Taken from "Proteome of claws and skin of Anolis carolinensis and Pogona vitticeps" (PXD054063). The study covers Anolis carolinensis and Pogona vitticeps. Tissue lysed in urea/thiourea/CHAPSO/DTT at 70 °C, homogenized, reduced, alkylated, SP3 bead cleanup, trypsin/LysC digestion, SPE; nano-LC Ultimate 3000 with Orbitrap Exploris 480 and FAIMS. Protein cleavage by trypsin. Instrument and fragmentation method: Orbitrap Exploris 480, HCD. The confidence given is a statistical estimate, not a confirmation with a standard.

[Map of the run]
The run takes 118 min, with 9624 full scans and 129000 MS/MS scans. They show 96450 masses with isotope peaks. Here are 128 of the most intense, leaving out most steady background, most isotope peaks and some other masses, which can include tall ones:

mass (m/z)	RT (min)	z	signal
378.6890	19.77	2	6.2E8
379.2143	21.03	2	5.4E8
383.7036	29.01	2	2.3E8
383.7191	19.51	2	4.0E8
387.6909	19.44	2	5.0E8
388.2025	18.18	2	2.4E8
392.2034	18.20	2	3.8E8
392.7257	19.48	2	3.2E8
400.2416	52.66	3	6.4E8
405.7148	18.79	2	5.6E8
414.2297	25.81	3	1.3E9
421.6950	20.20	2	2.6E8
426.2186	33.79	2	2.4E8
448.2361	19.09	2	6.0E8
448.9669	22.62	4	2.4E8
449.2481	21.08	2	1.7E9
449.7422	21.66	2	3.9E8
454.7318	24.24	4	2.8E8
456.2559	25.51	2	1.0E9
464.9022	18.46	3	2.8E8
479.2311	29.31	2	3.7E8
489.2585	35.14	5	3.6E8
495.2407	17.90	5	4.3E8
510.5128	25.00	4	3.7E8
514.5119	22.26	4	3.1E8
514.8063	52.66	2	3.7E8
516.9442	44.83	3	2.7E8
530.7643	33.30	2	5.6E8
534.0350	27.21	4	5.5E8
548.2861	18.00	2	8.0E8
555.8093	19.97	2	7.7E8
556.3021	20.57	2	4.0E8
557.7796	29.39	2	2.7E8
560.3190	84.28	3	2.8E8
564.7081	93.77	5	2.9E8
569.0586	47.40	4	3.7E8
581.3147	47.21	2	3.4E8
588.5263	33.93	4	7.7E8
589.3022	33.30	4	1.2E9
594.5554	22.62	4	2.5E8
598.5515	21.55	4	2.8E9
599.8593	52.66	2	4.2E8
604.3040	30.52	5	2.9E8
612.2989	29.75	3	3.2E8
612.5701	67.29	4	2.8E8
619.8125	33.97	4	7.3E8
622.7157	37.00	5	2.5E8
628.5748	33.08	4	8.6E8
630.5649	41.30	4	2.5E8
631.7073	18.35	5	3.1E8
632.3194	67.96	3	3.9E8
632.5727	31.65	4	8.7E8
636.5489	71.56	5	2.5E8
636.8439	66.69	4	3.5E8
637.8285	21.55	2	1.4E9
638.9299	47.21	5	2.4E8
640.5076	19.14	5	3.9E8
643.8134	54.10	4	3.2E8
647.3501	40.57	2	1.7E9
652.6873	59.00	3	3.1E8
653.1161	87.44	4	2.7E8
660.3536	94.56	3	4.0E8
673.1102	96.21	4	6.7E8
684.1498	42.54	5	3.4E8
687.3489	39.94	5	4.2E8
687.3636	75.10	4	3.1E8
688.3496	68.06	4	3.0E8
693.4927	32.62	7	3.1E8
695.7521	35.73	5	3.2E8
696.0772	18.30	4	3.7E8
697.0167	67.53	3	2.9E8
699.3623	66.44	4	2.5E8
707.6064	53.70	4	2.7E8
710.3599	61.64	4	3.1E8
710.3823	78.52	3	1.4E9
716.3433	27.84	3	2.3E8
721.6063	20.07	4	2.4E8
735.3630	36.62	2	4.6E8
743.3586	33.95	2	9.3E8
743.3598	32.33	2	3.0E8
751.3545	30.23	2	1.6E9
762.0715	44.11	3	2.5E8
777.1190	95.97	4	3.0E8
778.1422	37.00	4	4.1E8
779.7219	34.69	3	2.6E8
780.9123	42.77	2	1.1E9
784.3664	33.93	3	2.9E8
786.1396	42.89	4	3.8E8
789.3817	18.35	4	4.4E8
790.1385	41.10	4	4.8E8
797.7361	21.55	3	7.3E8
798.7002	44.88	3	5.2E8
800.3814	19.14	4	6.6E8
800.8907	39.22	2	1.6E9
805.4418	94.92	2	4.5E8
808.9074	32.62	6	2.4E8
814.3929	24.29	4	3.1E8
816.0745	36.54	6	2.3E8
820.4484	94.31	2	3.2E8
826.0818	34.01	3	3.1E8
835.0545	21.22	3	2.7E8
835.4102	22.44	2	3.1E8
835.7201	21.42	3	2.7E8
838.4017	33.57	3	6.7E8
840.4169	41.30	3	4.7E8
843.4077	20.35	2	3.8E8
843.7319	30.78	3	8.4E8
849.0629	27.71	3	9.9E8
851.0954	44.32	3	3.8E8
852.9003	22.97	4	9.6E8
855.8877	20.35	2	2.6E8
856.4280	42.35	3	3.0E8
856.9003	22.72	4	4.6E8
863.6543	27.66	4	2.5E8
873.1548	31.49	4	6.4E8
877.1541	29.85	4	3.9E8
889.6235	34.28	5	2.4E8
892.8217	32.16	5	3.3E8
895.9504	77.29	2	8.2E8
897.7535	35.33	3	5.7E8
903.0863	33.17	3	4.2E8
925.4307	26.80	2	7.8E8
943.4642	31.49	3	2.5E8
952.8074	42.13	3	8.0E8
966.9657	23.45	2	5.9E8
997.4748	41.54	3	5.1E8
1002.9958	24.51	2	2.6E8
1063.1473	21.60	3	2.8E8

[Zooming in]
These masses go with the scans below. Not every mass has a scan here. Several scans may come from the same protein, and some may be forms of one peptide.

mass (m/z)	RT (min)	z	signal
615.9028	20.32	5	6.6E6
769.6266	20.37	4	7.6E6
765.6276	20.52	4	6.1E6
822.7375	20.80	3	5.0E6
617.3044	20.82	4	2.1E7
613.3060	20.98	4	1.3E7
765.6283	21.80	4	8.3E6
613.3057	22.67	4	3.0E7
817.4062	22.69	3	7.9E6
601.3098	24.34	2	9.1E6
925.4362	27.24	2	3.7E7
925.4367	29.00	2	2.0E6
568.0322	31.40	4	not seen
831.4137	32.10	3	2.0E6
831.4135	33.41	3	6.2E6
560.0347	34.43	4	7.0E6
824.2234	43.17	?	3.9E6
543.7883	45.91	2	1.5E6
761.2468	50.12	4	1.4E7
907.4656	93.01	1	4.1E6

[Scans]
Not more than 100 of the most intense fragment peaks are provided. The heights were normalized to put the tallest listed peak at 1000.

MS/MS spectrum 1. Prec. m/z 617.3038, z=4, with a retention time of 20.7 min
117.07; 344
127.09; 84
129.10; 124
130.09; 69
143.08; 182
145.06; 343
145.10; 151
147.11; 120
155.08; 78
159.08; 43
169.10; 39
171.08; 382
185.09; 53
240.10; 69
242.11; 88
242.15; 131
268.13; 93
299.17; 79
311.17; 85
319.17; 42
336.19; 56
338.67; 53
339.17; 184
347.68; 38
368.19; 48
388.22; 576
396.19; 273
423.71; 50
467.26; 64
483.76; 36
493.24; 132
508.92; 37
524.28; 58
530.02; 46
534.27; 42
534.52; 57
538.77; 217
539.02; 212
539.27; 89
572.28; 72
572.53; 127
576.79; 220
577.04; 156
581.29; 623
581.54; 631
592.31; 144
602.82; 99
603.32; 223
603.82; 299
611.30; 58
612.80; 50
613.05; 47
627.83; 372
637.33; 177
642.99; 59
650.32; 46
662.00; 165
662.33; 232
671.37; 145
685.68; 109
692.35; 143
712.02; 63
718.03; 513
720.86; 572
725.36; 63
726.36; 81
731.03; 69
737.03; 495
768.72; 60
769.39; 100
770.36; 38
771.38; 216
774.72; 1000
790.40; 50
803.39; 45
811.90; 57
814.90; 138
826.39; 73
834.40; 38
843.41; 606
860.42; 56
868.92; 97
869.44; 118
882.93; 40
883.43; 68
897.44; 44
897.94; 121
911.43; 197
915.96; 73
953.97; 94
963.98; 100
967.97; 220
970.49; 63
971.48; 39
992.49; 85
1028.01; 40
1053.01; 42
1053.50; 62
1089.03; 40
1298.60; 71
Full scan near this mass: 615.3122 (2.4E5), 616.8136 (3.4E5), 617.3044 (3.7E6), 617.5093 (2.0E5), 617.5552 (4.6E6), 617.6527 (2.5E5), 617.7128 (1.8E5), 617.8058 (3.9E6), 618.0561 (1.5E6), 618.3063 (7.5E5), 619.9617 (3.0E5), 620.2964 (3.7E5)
Annotation: y1+ 147.11, y4+ 388.22, y7+ 671.37, y7++ 336.19, y10+ 970.49, y12++ 592.31, y13++ 627.83, y14++ 692.35, y15++ 720.86, y16++ 771.38, y17++ 814.90, y18++ 843.41, y20++ 963.98, y20+++ 642.99, y21++ 992.49, y21+++ 662.00, y22++ 1028.01, y22+++ 685.68, y23+++ 718.03, y24+++ 737.03, y25+++ 774.72, y25++++ 581.29, b2+ 145.06, y1-H2O+ 129.10, y1-NH3+ 130.09, b3-H2O+ 240.10, a2+ 117.07, parent-H2O++++ 612.80, parent-NH3++++ 613.05, internal-GP-CO 127.09, internal-P(ox)G-CO 143.08, internal-GP 155.08, internal-TG 159.08, internal-PA 169.10, internal-P(ox)G 171.08, internal-AGP(ox) 242.11, internal-P(ox)K 242.15, internal-P(ox)GP 268.13, internal-GP(ox)K 299.17, internal-P(ox)GPA 339.17, internal-P(ox)GPAG 396.19, internal-PAGP(ox)K 467.26, y25++++ iso1 581.54, y21+++ iso1 662.33
Sequence: GSP(ox)GPAGP(ox)KGSTGEAGRP(ox)GEP(ox)GLP(ox)GAK
Confidence: moderate, 70%
From: Collagen alpha-1(I) chain isoform X1 (COL1A1, A0A6J0TM70), if the peptide is right

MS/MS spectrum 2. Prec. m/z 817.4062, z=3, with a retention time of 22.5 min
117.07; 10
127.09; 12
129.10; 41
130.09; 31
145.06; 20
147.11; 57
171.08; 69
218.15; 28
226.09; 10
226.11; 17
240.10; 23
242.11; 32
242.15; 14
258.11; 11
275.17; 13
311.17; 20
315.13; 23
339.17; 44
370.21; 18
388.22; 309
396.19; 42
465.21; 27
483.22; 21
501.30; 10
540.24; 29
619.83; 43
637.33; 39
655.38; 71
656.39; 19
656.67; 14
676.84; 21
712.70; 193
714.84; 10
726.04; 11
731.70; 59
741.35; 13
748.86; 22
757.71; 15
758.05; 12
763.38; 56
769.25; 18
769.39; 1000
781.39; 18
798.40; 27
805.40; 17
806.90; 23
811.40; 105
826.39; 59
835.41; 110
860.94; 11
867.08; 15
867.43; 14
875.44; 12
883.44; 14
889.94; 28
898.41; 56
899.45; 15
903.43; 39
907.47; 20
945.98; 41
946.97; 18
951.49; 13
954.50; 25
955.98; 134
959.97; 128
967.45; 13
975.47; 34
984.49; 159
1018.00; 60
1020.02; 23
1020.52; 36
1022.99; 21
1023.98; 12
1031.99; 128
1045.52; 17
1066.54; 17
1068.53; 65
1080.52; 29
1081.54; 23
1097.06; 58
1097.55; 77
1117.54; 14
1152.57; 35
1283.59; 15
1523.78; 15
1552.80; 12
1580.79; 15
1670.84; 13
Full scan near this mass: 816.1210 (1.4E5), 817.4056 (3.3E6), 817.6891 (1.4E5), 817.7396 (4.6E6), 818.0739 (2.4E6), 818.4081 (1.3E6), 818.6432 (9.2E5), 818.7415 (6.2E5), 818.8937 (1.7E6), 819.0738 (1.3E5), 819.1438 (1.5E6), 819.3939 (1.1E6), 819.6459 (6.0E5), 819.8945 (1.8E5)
Annotation: y1+ 147.11, y2+ 218.15, y3+ 275.17, y4+ 388.22, y5+ 501.30, y7+ 655.38, y10+ 954.50, y13++ 619.83, y16++ 763.38, y17++ 806.90, y18++ 835.41, y19++ 899.45, y20++ 955.98, y21++ 984.49, y22++ 1020.02, y23++ 1068.53, y24++ 1097.06, y24+++ 731.70, y25+++ 769.39, b2+ 145.06, b3+ 258.11, b4+ 315.13, b6+ 483.22, b7+ 540.24, b9+ 781.39, b15+ 1283.59, b17++ 748.86, b20++ 898.41, b22++ 975.47, b23++ 1031.99, b26++ 1152.57, y1-H2O+ 129.10, y1-NH3+ 130.09, y4-H2O+ 370.21, y17-NH3++ 798.40, y18-H2O++ 826.39, y20-H2O++ 946.97, b3-H2O+ 240.10, b6-H2O+ 465.21, b23-H2O++ 1022.99, a2+ 117.07, parent-H2O+++ 811.40, internal-P(ox)G 171.08, internal-AGP(ox) 242.11, internal-P(ox)K 242.15, internal-P(ox)GPA 339.17, internal-P(ox)GPAG 396.19, y22++ iso1 1020.52
Sequence: GSP(ox)GPAGP(ox)KGSTGEAGRP(ox)GEPGLP(ox)GAK
Confidence: moderate, 75%
From: Collagen alpha-1(I) chain isoform X1 (COL1A1, A0A6J0TM70), if the peptide is right

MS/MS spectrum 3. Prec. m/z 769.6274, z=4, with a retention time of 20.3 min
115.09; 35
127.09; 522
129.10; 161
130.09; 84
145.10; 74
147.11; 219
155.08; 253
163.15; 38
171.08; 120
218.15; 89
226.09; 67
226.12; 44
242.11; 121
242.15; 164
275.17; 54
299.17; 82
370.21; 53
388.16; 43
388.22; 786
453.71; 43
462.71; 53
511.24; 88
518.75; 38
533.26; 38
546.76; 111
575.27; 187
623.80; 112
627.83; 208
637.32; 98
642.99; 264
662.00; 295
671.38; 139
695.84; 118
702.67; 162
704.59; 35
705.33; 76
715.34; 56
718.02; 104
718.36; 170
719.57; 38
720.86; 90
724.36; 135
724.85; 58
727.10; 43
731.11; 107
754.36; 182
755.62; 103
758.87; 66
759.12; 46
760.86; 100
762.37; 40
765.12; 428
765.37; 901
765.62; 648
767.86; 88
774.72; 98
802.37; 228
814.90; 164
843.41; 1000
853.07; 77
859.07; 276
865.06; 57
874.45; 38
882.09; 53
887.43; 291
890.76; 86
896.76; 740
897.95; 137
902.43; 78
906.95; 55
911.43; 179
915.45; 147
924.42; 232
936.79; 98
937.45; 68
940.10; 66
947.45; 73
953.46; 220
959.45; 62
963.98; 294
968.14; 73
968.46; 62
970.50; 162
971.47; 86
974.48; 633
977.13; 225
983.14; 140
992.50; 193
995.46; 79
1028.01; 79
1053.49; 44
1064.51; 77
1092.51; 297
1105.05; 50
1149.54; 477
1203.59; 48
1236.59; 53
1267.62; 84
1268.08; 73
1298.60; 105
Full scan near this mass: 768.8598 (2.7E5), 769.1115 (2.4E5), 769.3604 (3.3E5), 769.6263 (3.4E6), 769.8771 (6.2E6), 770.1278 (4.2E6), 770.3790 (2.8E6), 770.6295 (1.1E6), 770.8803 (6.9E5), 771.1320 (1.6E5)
Annotation: y1+ 147.11, y2+ 218.15, y3+ 275.17, y4+ 388.22, y7+ 671.38, y10+ 970.50, y13++ 627.83, y15++ 720.86, y17++ 814.90, y18++ 843.41, y20++ 963.98, y20+++ 642.99, y21++ 992.50, y21+++ 662.00, y22++ 1028.01, y23+++ 718.02, y24++ 1105.05, y25+++ 774.72, y30+++ 936.79, y31+++ 974.48, y31++++ 731.11, b2+ 155.08, b8+ 754.36, b10+ 924.42, b10++ 462.71, b11++ 511.24, b12+ 1092.51, b12++ 546.76, b13+ 1149.54, b13++ 575.27, b15++ 695.84, b16++ 724.36, b17++ 767.86, b20++ 911.43, b23+++ 702.67, b26+++ 802.37, b28+++ 859.07, b29+++ 896.76, b31+++ 953.46, b32+++ 977.13, y1-H2O+ 129.10, y1-NH3+ 130.09, y4-H2O+ 370.21, y16-H2O++ 762.37, b10-H2O++ 453.71, b16-H2O++ 715.34, b17-H2O++ 758.87, b20-H2O++ 902.43, a2+ 127.09, parent-H2O++++ 765.12, parent-NH3++++ 765.37, internal-P(ox)G 171.08, internal-GPA 226.12, internal-AGP(ox) 242.11, internal-P(ox)K 242.15, internal-GP(ox)K 299.17, y23+++ iso1 718.36, parent-NH3++++ iso1 765.62
Sequence: GPP(ox)GERGSP(ox)GPAGP(ox)KGSTGEAGRP(ox)GEP(ox)GLP(ox)GAK
Confidence: moderate, 65%
From: Collagen alpha-1(I) chain isoform X1 (COL1A1, A0A6J0TM70), if the peptide is right

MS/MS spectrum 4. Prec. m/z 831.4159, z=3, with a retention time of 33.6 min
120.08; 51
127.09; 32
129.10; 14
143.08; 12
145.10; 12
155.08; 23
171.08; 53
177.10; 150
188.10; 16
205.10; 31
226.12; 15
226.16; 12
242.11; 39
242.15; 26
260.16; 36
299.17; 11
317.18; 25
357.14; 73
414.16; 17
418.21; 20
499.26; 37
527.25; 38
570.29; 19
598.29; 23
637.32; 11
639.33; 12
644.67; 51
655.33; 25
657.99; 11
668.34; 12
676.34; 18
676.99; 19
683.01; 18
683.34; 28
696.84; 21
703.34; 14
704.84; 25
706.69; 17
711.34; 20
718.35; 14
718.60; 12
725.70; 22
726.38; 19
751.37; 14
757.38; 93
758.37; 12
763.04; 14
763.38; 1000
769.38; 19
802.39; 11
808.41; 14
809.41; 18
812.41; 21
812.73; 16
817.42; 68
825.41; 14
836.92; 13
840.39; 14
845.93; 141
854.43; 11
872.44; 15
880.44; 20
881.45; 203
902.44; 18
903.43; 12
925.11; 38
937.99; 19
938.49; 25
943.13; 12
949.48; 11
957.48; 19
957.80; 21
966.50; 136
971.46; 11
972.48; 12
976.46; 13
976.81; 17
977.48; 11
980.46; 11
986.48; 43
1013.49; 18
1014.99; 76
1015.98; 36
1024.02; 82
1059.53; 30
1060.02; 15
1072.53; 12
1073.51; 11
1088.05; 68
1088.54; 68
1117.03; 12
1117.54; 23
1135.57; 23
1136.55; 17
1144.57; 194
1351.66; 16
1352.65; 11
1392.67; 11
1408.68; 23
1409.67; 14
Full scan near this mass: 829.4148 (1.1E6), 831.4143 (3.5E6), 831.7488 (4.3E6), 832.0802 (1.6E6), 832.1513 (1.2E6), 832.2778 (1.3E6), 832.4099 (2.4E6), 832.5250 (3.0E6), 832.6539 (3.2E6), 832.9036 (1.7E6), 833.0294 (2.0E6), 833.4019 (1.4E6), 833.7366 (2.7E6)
Annotation: y2+ 260.16, y3+ 317.18, y7+ 655.33, y17++ 817.42, y18++ 845.93, y19++ 881.45, y20++ 937.99, y21++ 966.50, y22++ 1024.02, y23++ 1059.53, y24++ 1088.05, y24+++ 725.70, y25++ 1144.57, y25+++ 763.38, y26+++ 812.41, b2+ 205.10, b9+ 802.39, b15+ 1351.66, b15++ 676.34, b16+ 1408.68, b16++ 704.84, b24++ 1088.54, b25++ 1117.03, y1-H2O+ 129.10, y2-H2O+ 242.15, y3-H2O+ 299.17, y17-H2O++ 808.41, y18-H2O++ 836.92, y19-H2O++ 872.44, y21-H2O++ 957.48, y22-H2O++ 1014.99, y25-H2O++ 1135.57, a2+ 177.10, parent-H2O+++ 825.41, internal-P(ox)GA 242.11, internal-P(ox)GAD 357.14, internal-P(ox)GADG 414.16, internal-P(ox)GADGI 527.25, imm. F 120.08, y20++ iso1 938.49
Sequence: GFP(ox)GADGIAGPKGPP(ox)GERGSP(ox)GPAGP(ox)K
Confidence: low, 55%
Competing matches: GFP(ox)GADGIAGPKGPPGERGSP(ox)GP(ox)AGP(ox)K [very low, 10%]
From: Collagen alpha-1(I) chain isoform X1 (COL1A1, A0A6J0TM70), if the peptide is right

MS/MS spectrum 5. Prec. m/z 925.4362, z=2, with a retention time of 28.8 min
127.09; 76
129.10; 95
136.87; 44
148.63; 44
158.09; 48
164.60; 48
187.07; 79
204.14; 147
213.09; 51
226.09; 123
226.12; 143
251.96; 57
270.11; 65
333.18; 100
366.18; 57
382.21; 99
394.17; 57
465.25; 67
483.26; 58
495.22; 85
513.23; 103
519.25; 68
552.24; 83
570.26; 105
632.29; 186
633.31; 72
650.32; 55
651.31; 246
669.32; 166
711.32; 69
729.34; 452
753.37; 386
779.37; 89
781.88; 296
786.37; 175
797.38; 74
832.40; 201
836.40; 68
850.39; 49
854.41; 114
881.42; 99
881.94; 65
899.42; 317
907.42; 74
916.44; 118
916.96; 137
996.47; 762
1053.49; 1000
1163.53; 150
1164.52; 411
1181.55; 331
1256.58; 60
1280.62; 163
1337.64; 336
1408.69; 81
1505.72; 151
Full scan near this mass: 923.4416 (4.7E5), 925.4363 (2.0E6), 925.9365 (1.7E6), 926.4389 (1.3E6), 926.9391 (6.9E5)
Annotation: y2+ 204.14, y3+ 333.18, y5+ 519.25, y6+ 632.29, y7+ 729.34, y8+ 786.37, y9+ 899.42, y10+ 996.47, y11+ 1053.49, y12+ 1181.55, y13+ 1280.62, y14+ 1337.64, y15+ 1408.69, y16+ 1505.72, y16++ 753.37, y17++ 781.88, y18++ 832.40, b2+ 187.07, b6+ 513.23, b7+ 570.26, b8+ 669.32, b9+ 797.38, b10+ 854.41, y1-H2O+ 129.10, y7-H2O+ 711.32, y12-H2O+ 1163.53, y12-NH3+ 1164.52, b3-H2O+ 270.11, b6-H2O+ 495.22, b7-H2O+ 552.24, b8-H2O+ 651.31, b9-H2O+ 779.37, b10-H2O+ 836.40, parent-H2O++ 916.44, internal-GPA 226.12, internal-VQGP 382.21
Sequence: GETGPAGVQGPP(ox)GPP(ox)GEEGK
Confidence: moderate, 75%
From: Collagen alpha-1(I) chain isoform X1 (COL1A1, A0A6J0TM70), if the peptide is right

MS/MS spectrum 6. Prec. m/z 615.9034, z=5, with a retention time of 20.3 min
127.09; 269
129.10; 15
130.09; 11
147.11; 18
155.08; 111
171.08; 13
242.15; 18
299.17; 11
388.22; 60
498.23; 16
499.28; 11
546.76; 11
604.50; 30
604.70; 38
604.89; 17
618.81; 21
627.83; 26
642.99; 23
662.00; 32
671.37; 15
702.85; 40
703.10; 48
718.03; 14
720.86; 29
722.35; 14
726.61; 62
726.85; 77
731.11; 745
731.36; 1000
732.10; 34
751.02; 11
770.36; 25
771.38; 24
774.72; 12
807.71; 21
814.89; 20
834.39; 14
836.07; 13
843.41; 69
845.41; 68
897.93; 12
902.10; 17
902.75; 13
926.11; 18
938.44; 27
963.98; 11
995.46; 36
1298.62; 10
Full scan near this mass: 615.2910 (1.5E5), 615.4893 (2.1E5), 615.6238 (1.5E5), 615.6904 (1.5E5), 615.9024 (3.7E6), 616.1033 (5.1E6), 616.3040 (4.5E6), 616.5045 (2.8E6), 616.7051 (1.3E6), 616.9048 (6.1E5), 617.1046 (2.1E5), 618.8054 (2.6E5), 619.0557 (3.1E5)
Annotation: y1+ 147.11, y4+ 388.22, y7+ 671.37, y13++ 627.83, y15++ 720.86, y16++ 771.38, y17++ 814.89, y18++ 843.41, y20++ 963.98, y20+++ 642.99, y21+++ 662.00, y23+++ 718.03, y25+++ 774.72, y32^5 604.50, b2+ 155.08, b12++ 546.76, y1-H2O+ 129.10, y1-NH3+ 130.09, y18-H2O++ 834.39, b21-NH3++ 938.44, a2+ 127.09, internal-GP(ox)K 299.17, y32^5 iso1 604.70, y32^5 iso2 604.89
Sequence: GPP(ox)GERGSP(ox)GPAGP(ox)KGSTGEAGRP(ox)GEP(ox)GLP(ox)GAK
Confidence: very low, 30%
From: Collagen alpha-1(I) chain isoform X1 (COL1A1, A0A6J0TM70), if the peptide is right

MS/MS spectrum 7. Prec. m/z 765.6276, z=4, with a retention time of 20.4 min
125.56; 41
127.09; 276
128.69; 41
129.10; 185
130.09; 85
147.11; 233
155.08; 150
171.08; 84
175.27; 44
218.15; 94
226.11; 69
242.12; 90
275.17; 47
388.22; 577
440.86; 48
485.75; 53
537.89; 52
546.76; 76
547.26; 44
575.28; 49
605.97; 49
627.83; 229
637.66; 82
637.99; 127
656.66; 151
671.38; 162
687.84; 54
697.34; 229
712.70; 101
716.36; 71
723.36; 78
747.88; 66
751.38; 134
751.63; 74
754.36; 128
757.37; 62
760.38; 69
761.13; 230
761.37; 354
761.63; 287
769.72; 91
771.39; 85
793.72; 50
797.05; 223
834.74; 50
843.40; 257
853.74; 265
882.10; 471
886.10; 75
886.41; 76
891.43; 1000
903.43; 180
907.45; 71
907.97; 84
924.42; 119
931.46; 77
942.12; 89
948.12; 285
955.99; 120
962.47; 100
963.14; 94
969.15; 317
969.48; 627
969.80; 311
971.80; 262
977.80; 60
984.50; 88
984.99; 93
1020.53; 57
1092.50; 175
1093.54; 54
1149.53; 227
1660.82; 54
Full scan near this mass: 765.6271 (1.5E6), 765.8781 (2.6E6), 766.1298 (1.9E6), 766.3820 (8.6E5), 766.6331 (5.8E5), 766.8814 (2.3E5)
Annotation: y1+ 147.11, y2+ 218.15, y3+ 275.17, y4+ 388.22, y7+ 671.38, y10++ 485.75, y13++ 627.83, y16++ 771.39, y18++ 843.40, y19++ 907.45, y20++ 955.99, y20+++ 637.66, y21++ 984.50, y21+++ 656.66, y23+++ 712.70, y30+++ 931.46, y31+++ 969.15, y32++++ 751.38, b2+ 155.08, b8+ 754.36, b10+ 924.42, b12+ 1092.50, b12++ 546.76, b13+ 1149.53, b13++ 575.28, b15++ 687.84, b16++ 716.36, b20++ 903.43, b23+++ 697.34, b26+++ 797.05, b27+++ 834.74, b28+++ 853.74, b29+++ 891.43, b31+++ 948.12, b32+++ 971.80, y1-H2O+ 129.10, y1-NH3+ 130.09, b24-NH3++ 1093.54, a2+ 127.09, parent-H2O++++ 761.13, parent-NH3++++ 761.37, internal-P(ox)G 171.08, internal-P(ox)GA 242.12, y20+++ iso1 637.99, y32++++ iso1 751.63, parent-NH3++++ iso1 761.63, y31+++ iso1 969.48
Sequence: GPP(ox)GERGSP(ox)GPAGPKGSTGEAGRP(ox)GEP(ox)GLP(ox)GAK
Confidence: moderate, 65%
From: Collagen alpha-1(I) chain isoform X1 (COL1A1, A0A6J0TM70), if the peptide is right

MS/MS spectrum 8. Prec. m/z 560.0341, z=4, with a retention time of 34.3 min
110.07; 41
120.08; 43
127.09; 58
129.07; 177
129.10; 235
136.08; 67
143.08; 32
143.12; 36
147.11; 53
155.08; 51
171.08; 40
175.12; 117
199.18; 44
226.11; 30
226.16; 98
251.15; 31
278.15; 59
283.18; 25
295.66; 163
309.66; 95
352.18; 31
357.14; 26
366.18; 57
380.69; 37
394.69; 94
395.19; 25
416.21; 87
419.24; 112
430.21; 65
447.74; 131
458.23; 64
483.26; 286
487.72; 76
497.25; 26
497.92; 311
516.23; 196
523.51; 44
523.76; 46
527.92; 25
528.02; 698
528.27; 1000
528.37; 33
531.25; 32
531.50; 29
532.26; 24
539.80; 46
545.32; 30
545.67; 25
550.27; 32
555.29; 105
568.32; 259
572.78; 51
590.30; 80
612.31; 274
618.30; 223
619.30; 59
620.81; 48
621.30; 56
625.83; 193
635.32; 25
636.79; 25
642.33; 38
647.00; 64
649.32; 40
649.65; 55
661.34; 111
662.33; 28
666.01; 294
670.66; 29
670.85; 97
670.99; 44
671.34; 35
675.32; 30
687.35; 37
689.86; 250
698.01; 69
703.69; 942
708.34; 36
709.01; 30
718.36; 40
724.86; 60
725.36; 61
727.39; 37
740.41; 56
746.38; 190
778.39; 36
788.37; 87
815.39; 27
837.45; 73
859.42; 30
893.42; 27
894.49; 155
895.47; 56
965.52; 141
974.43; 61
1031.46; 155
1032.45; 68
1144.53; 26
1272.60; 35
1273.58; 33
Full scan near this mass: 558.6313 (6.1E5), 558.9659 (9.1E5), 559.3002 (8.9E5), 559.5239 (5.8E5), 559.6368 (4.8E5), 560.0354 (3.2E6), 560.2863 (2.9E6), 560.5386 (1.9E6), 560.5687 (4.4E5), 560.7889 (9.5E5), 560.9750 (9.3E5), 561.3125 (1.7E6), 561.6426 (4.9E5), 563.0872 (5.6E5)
Annotation: y1+ 175.12, y4+ 458.23, y5+ 555.29, y5++ 278.15, y6+ 612.31, y7+ 740.41, y8+ 837.45, y8++ 419.24, y9+ 894.49, y9++ 447.74, y10+ 965.52, y10++ 483.26, y11++ 539.80, y12++ 568.32, y13++ 625.83, y14++ 661.34, y15++ 689.86, y16++ 746.38, y16+++ 497.92, y20+++ 647.00, y21+++ 666.01, y22+++ 703.69, y22++++ 528.02, b2+ 129.07, b9+ 859.42, b9++ 430.21, b14+ 1272.60, b14++ 636.79, internal-GP-CO 127.09, internal-P(ox)G-CO 143.08, internal-GP 155.08, internal-P(ox)G 171.08, internal-PK 226.16, internal-GPK 283.18, internal-P(ox)GAD 357.14, internal-P(ox)GSRGF 618.30, imm. F 120.08, y22++++ iso1 528.27
Sequence: GAP(ox)GSRGFP(ox)GADGIAGPKGPPGER
Confidence: moderate, 65%
From: Collagen alpha-1(I) chain isoform X1 (COL1A1, A0A6J0TM70), if the peptide is right

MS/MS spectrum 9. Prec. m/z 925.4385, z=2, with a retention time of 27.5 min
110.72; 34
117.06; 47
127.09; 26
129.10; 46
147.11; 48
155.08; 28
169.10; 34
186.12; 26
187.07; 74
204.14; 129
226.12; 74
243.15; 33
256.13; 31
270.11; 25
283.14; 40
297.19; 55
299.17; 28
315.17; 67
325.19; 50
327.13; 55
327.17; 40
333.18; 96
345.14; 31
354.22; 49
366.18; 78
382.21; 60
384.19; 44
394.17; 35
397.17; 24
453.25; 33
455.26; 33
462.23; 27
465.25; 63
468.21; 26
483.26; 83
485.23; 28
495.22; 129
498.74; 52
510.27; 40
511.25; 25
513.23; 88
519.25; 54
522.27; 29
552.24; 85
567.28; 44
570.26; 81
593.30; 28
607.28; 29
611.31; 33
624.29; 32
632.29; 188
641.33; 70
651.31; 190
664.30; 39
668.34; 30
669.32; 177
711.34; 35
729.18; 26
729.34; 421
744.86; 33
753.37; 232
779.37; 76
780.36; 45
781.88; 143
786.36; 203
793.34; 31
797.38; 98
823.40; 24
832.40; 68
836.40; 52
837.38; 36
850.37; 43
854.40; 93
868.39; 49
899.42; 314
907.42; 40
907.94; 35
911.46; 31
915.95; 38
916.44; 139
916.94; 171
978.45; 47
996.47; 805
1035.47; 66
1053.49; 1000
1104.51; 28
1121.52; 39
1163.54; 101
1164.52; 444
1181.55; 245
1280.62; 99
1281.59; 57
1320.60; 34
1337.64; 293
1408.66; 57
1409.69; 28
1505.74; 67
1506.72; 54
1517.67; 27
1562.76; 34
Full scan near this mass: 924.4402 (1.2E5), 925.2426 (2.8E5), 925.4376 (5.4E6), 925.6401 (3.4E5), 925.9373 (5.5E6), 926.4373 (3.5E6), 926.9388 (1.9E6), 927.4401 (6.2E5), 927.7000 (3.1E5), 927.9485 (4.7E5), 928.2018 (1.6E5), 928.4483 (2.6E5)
Annotation: y1+ 147.11, y2+ 204.14, y3+ 333.18, y4+ 462.23, y5+ 519.25, y6+ 632.29, y7+ 729.34, y8+ 786.36, y9+ 899.42, y10+ 996.47, y10++ 498.74, y11+ 1053.49, y12+ 1181.55, y13+ 1280.62, y14+ 1337.64, y15+ 1408.66, y16+ 1505.74, y16++ 753.37, y17+ 1562.76, y17++ 781.88, y18++ 832.40, b2+ 187.07, b4+ 345.14, b6+ 513.23, b7+ 570.26, b8+ 669.32, b9+ 797.38, b10+ 854.40, b13+ 1121.52, y1-H2O+ 129.10, y2-H2O+ 186.12, y3-H2O+ 315.17, y7-H2O+ 711.34, y10-H2O+ 978.45, y11-H2O+ 1035.47, y12-H2O+ 1163.54, y12-NH3+ 1164.52, y14-NH3+ 1320.60, y16-NH3++ 744.86, y18-H2O++ 823.40, b3-H2O+ 270.11, b4-H2O+ 327.13, b6-H2O+ 495.22, b7-H2O+ 552.24, b8-H2O+ 651.31, b9-H2O+ 779.37, b9-NH3+ 780.36, b10-H2O+ 836.40, b10-NH3+ 837.38, b13-NH3+ 1104.51, a6+ 485.23, a8+ 641.33, parent-H2O++ 916.44, internal-GP-CO 127.09, internal-GP 155.08, internal-PA 169.10, internal-GPA 226.12, internal-TGP 256.13, internal-QGP 283.14, internal-PAGV 325.19, internal-TGPA 327.17, internal-VQGP 382.21, internal-PP(ox)GE 397.17, internal-PAGVQ 453.25, internal-PAGVQG 510.27, parent-H2O++ iso1 916.94
Sequence: GETGPAGVQGPP(ox)GPP(ox)GEEGK
Confidence: moderate, 75%
From: Collagen alpha-1(I) chain isoform X1 (COL1A1, A0A6J0TM70), if the peptide is right

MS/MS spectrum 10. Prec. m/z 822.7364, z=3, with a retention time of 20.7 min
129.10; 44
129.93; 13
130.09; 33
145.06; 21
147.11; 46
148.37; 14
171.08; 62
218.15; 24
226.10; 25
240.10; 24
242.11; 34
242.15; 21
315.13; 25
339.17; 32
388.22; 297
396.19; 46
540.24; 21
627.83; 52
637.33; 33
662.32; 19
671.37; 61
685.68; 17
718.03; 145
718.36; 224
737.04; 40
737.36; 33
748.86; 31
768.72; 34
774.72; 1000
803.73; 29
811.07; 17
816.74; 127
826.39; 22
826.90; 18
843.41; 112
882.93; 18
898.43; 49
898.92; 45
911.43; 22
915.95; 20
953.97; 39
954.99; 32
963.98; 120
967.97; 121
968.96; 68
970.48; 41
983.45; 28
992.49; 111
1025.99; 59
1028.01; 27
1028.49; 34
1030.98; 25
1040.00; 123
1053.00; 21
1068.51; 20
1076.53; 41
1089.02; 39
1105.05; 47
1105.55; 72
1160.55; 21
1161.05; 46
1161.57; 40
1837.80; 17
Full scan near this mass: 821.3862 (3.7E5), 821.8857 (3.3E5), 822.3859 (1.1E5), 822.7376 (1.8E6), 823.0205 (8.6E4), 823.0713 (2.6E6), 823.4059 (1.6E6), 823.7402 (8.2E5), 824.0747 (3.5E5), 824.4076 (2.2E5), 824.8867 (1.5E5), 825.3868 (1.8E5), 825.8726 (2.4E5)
Annotation: y1+ 147.11, y2+ 218.15, y4+ 388.22, y7+ 671.37, y10+ 970.48, y13++ 627.83, y18++ 843.41, y20++ 963.98, y21++ 992.49, y22++ 1028.01, y23++ 1076.53, y24++ 1105.05, y24+++ 737.04, y25++ 1161.57, y25+++ 774.72, y26+++ 803.73, b2+ 145.06, b4+ 315.13, b7+ 540.24, b17++ 748.86, b22++ 983.45, b23++ 1040.00, b26++ 1160.55, y1-H2O+ 129.10, y1-NH3+ 130.09, b3-H2O+ 240.10, b23-H2O++ 1030.98, parent-H2O+++ 816.74, internal-AGP(ox) 242.11, internal-P(ox)GPA 339.17, internal-P(ox)GPAG 396.19, y24++ iso1 1105.55, b26++ iso1 1161.05
Sequence: GSP(ox)GPAGP(ox)KGSTGEAGRP(ox)GEP(ox)GLP(ox)GAK
Confidence: moderate, 75%
From: Collagen alpha-1(I) chain isoform X1 (COL1A1, A0A6J0TM70), if the peptide is right

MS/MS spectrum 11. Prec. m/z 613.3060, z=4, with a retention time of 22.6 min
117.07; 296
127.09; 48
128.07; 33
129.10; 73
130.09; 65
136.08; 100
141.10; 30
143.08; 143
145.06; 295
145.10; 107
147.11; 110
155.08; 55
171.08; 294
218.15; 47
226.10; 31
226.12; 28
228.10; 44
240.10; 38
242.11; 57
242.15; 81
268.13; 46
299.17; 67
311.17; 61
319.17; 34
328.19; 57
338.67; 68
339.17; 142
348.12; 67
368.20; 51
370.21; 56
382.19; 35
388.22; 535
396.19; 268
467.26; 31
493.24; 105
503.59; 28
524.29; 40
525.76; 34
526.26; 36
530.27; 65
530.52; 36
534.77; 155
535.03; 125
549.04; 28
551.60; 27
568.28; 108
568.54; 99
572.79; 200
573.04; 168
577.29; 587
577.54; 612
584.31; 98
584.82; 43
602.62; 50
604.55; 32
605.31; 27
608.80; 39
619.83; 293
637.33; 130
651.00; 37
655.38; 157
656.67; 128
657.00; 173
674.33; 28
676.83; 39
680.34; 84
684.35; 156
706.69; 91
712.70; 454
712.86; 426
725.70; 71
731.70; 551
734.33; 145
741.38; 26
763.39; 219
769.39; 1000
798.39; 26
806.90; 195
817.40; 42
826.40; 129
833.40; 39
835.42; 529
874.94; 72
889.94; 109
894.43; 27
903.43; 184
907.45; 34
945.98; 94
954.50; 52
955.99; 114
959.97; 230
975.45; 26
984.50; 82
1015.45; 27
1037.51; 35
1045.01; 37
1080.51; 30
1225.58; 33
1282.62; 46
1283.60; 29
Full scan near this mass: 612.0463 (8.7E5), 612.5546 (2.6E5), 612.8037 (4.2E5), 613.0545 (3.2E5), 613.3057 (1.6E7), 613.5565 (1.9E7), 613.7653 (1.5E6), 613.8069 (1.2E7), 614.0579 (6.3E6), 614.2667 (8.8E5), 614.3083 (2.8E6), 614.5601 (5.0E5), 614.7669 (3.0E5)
Annotation: y1+ 147.11, y2+ 218.15, y4+ 388.22, y7+ 655.38, y7++ 328.19, y10+ 954.50, y12++ 584.31, y13++ 619.83, y14++ 684.35, y15++ 712.86, y16++ 763.39, y17++ 806.90, y18++ 835.42, y20++ 955.99, y21++ 984.50, y21+++ 656.67, y22+++ 680.34, y23+++ 712.70, y24+++ 731.70, y25+++ 769.39, y25++++ 577.29, y26+++ 798.39, b2+ 145.06, b15+ 1283.60, b22++ 975.45, y1-H2O+ 129.10, y1-NH3+ 130.09, y4-H2O+ 370.21, y18-H2O++ 826.40, b3-H2O+ 240.10, b9-H2O++ 382.19, a2+ 117.07, parent-H2O++++ 608.80, parent+++ 817.40, internal-GP-CO 127.09, internal-P(ox)G-CO 143.08, internal-GP 155.08, internal-P(ox)G 171.08, internal-AGP(ox) 242.11, internal-P(ox)K 242.15, internal-P(ox)GP 268.13, internal-GP(ox)K 299.17, internal-P(ox)GPA 339.17, internal-P(ox)GPAG 396.19, internal-PAGP(ox)K 467.26, internal-PAGP(ox)KG 524.29, y25++++ iso1 577.54, y21+++ iso1 657.00
Sequence: GSP(ox)GPAGP(ox)KGSTGEAGRP(ox)GEPGLP(ox)GAK
Confidence: moderate, 65%
From: Collagen alpha-1(I) chain isoform X1 (COL1A1, A0A6J0TM70), if the peptide is right

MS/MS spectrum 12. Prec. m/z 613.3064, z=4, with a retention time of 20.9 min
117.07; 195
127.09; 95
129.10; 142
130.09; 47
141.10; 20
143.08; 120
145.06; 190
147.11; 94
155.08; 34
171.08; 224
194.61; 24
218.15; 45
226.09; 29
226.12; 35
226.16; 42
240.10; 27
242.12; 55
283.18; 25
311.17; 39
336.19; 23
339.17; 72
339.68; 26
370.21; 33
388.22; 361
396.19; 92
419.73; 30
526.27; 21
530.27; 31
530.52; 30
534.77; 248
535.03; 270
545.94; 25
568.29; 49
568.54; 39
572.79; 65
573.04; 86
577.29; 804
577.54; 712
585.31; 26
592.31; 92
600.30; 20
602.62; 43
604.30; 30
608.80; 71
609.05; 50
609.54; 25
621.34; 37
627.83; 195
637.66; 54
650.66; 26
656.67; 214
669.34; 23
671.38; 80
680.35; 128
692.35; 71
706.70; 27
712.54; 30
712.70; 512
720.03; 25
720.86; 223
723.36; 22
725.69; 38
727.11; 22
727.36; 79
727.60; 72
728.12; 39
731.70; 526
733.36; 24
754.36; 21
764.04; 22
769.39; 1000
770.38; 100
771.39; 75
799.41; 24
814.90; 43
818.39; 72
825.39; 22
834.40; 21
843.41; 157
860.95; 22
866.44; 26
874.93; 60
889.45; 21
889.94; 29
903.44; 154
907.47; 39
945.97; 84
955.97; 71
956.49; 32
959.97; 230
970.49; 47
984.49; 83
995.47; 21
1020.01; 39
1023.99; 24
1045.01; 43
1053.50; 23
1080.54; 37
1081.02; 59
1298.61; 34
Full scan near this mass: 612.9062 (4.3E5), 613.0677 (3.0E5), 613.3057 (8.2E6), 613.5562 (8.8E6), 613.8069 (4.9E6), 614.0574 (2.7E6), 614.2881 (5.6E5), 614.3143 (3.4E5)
Annotation: y1+ 147.11, y2+ 218.15, y4+ 388.22, y4++ 194.61, y7+ 671.38, y7++ 336.19, y10+ 970.49, y12++ 592.31, y13++ 627.83, y14++ 692.35, y15++ 720.86, y16++ 771.39, y17++ 814.90, y18++ 843.41, y19++ 907.47, y20+++ 637.66, y21++ 984.49, y21+++ 656.67, y22++ 1020.01, y22+++ 680.35, y23+++ 712.70, y24+++ 731.70, y25+++ 769.39, y25++++ 577.29, b2+ 145.06, y1-H2O+ 129.10, y1-NH3+ 130.09, y4-H2O+ 370.21, y18-H2O++ 834.40, b3-H2O+ 240.10, a2+ 117.07, parent-H2O++++ 608.80, parent-NH3++++ 609.05, internal-GP-CO 127.09, internal-P(ox)G-CO 143.08, internal-GP 155.08, internal-P(ox)G 171.08, internal-GPA 226.12, internal-PK 226.16, internal-P(ox)GA 242.12, internal-GPK 283.18, internal-P(ox)GPA 339.17, internal-P(ox)GPAG 396.19, y25++++ iso1 577.54
Sequence: GSP(ox)GPAGPKGSTGEAGRP(ox)GEP(ox)GLP(ox)GAK
Confidence: moderate, 70%
From: Collagen alpha-1(I) chain isoform X1 (COL1A1, A0A6J0TM70), if the peptide is right

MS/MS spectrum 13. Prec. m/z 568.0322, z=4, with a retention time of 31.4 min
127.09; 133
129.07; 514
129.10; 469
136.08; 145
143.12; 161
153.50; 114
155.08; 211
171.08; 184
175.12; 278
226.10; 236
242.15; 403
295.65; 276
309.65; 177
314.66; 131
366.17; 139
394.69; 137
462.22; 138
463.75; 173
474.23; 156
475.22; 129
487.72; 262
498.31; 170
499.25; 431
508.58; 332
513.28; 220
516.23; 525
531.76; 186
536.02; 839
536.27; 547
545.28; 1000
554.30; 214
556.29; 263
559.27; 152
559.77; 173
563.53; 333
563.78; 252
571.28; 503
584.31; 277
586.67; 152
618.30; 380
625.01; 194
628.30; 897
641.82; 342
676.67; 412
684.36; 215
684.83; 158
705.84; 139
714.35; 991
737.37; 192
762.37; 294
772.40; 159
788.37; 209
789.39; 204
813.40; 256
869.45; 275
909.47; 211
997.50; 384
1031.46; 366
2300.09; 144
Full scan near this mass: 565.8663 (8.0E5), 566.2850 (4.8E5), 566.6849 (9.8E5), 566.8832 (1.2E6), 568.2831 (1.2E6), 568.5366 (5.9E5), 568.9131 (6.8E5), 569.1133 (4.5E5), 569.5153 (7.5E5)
Annotation: y1+ 175.12, y4+ 474.23, y5+ 571.28, y6+ 628.30, y6++ 314.66, y8+ 869.45, y9++ 463.75, y10+ 997.50, y10++ 499.25, y12++ 584.31, y13++ 641.82, y15++ 705.84, y16++ 762.37, y16+++ 508.58, y21+++ 676.67, y22+++ 714.35, y22++++ 536.02, b2+ 129.07, parent-H2O++++ 563.53, parent-NH3++++ 563.78, internal-GP-CO 127.09, internal-GP 155.08, internal-P(ox)G 171.08, internal-P(ox)K 242.15, internal-P(ox)GSRGF 618.30, y22++++ iso1 536.27
Sequence: GAP(ox)GSRGFP(ox)GADGIAGP(ox)KGPP(ox)GER
Confidence: moderate, 65%
From: Collagen alpha-1(I) chain isoform X1 (COL1A1, A0A6J0TM70), if the peptide is right

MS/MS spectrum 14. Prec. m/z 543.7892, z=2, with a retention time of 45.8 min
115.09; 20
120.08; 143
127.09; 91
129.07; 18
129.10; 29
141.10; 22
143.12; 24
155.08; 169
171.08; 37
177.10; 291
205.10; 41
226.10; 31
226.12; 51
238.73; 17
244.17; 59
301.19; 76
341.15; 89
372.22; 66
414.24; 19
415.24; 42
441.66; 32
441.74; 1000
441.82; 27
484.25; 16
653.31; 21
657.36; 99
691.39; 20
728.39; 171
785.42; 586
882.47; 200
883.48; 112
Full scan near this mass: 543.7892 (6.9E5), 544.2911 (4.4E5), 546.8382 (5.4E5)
Annotation: y2+ 244.17, y3+ 301.19, y4+ 372.22, y7+ 657.36, y8+ 728.39, y9+ 785.42, y10+ 882.47, y10++ 441.74, b2+ 205.10, y1-H2O+ 129.10, a2+ 177.10, internal-PG-CO 127.09, internal-GA 129.07, internal-PG 155.08, internal-PGA 226.12, internal-PGAD 341.15, imm. F 120.08
Sequence: GFPGADGIAGPK
Confidence: high, 90%
From: Collagen alpha-1(I) chain isoform X1 (COL1A1, A0A6J0TM70)

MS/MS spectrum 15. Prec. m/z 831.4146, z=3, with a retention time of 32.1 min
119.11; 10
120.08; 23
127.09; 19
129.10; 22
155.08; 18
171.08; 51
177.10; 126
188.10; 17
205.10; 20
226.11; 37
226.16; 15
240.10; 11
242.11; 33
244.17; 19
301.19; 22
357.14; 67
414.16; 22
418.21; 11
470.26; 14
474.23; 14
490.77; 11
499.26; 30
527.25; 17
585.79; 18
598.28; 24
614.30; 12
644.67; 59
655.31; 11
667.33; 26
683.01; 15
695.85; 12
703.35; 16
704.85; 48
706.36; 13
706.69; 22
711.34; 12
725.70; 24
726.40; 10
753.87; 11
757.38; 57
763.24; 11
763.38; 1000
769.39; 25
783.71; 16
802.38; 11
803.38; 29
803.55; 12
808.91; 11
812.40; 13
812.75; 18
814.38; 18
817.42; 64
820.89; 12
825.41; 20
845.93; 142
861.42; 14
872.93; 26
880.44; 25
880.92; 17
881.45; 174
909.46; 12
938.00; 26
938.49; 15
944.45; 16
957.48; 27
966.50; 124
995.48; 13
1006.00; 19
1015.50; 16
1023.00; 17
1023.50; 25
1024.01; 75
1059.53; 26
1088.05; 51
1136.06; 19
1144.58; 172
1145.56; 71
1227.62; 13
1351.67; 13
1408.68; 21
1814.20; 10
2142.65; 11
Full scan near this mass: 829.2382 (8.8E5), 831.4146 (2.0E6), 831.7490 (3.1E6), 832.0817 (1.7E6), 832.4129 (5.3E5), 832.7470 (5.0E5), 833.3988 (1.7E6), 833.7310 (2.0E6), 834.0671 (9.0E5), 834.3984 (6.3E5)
Relative to scan 14, this peptide measures about 1405.66 Da heavier. Shared peaks include that scan's b2+, y2+ and y3+. Moved by the same mass, divided by the ion's charge: scan 14's y10++ to 1144.58 (y25++ here).
Annotation: y2+ 244.17, y3+ 301.19, y10++ 470.26, y14+ 1351.67, y15+ 1408.68, y15++ 704.85, y17++ 817.42, y18++ 845.93, y19++ 881.45, y20++ 938.00, y21++ 966.50, y23++ 1059.53, y24++ 1088.05, y24+++ 725.70, y25++ 1144.58, y25+++ 763.38, b2+ 205.10, b9+ 802.38, y1-H2O+ 129.10, y2-H2O+ 226.16, y14-H2O++ 667.33, y15-H2O++ 695.85, y17-NH3++ 808.91, y19-NH3++ 872.93, y22-NH3++ 1015.50, y25-NH3++ 1136.06, a2+ 177.10, parent-H2O+++ 825.41, internal-P(ox)GA 242.11, internal-P(ox)GAD 357.14, internal-P(ox)GADG 414.16, internal-P(ox)GADGI 527.25, imm. F 120.08
Sequence: GFP(ox)GADGIAGPKGP(ox)P(ox)GERGSP(ox)GPAGPK
Confidence: low, 55%
Competing matches: GFP(ox)GADGIAGPKGPP(ox)GERGSP(ox)GP(ox)AGPK [very low, 10%]
From: Collagen alpha-1(I) chain isoform X1 (COL1A1, A0A6J0TM70), if the peptide is right

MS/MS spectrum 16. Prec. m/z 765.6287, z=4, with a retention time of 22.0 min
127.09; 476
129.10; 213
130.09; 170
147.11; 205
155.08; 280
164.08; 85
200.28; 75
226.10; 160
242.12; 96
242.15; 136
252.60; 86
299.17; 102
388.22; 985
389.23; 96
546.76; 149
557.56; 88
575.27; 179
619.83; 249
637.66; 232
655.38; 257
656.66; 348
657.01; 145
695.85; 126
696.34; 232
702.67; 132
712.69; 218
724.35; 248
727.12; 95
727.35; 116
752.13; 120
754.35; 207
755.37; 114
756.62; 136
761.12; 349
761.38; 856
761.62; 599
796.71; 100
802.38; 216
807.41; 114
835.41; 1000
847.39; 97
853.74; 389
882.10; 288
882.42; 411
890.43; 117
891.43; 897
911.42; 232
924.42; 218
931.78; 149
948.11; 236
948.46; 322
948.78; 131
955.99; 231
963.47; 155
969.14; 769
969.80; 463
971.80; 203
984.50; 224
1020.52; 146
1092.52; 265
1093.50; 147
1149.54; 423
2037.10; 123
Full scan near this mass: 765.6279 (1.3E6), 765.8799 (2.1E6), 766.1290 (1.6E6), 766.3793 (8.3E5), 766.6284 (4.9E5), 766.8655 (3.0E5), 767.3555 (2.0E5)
Annotation: y1+ 147.11, y4+ 388.22, y7+ 655.38, y13++ 619.83, y18++ 835.41, y20++ 955.99, y20+++ 637.66, y21++ 984.50, y21+++ 656.66, y23+++ 712.69, y31+++ 969.14, b2+ 155.08, b8+ 754.35, b10+ 924.42, b12+ 1092.52, b12++ 546.76, b13+ 1149.54, b13++ 575.27, b15++ 695.85, b16++ 724.35, b20++ 911.42, b23+++ 702.67, b26+++ 802.38, b28+++ 853.74, b29+++ 891.43, b31+++ 948.11, b32+++ 971.80, y1-H2O+ 129.10, y1-NH3+ 130.09, a2+ 127.09, parent-H2O++++ 761.12, parent-NH3++++ 761.38, internal-P(ox)K 242.15, internal-GP(ox)K 299.17
Sequence: GPP(ox)GERGSP(ox)GPAGP(ox)KGSTGEAGRP(ox)GEPGLP(ox)GAK
Confidence: very low, 35%
From: Collagen alpha-1(I) chain isoform X1 (COL1A1, A0A6J0TM70), if the peptide is right

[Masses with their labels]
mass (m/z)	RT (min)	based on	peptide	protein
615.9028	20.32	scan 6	GPP(ox)GERGSP(ox)GPAGP(ox)KGSTGEAGRP(ox)GEP(ox)GLP(ox)GAK (only a guess)	COL1A1, if the peptide is right
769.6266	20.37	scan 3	GPP(ox)GERGSP(ox)GPAGP(ox)KGSTGEAGRP(ox)GEP(ox)GLP(ox)GAK (uncertain)	COL1A1, if the peptide is right
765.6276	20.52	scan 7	GPP(ox)GERGSP(ox)GPAGPKGSTGEAGRP(ox)GEP(ox)GLP(ox)GAK (uncertain)	COL1A1, if the peptide is right
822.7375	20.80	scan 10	GSP(ox)GPAGP(ox)KGSTGEAGRP(ox)GEP(ox)GLP(ox)GAK (uncertain)	COL1A1, if the peptide is right
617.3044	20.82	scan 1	GSP(ox)GPAGP(ox)KGSTGEAGRP(ox)GEP(ox)GLP(ox)GAK (uncertain)	COL1A1, if the peptide is right
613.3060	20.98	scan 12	GSP(ox)GPAGPKGSTGEAGRP(ox)GEP(ox)GLP(ox)GAK (uncertain)	COL1A1, if the peptide is right
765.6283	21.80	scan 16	GPP(ox)GERGSP(ox)GPAGP(ox)KGSTGEAGRP(ox)GEPGLP(ox)GAK (only a guess)	COL1A1, if the peptide is right
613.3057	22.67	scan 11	GSP(ox)GPAGP(ox)KGSTGEAGRP(ox)GEPGLP(ox)GAK (uncertain)	COL1A1, if the peptide is right
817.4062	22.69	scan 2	GSP(ox)GPAGP(ox)KGSTGEAGRP(ox)GEPGLP(ox)GAK (uncertain)	COL1A1, if the peptide is right
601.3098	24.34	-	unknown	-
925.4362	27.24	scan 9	GETGPAGVQGPP(ox)GPP(ox)GEEGK (uncertain)	COL1A1, if the peptide is right
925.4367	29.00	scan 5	GETGPAGVQGPP(ox)GPP(ox)GEEGK (uncertain)	COL1A1, if the peptide is right
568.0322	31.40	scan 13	GAP(ox)GSRGFP(ox)GADGIAGP(ox)KGPP(ox)GER (uncertain)	COL1A1, if the peptide is right
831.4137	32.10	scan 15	GFP(ox)GADGIAGPKGP(ox)P(ox)GERGSP(ox)GPAGPK (uncertain)	COL1A1, if the peptide is right
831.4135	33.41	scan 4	GFP(ox)GADGIAGPKGPP(ox)GERGSP(ox)GPAGP(ox)K (uncertain)	COL1A1, if the peptide is right
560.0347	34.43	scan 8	GAP(ox)GSRGFP(ox)GADGIAGPKGPPGER (uncertain)	COL1A1, if the peptide is right
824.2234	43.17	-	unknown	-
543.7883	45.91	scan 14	GFPGADGIAGPK	COL1A1
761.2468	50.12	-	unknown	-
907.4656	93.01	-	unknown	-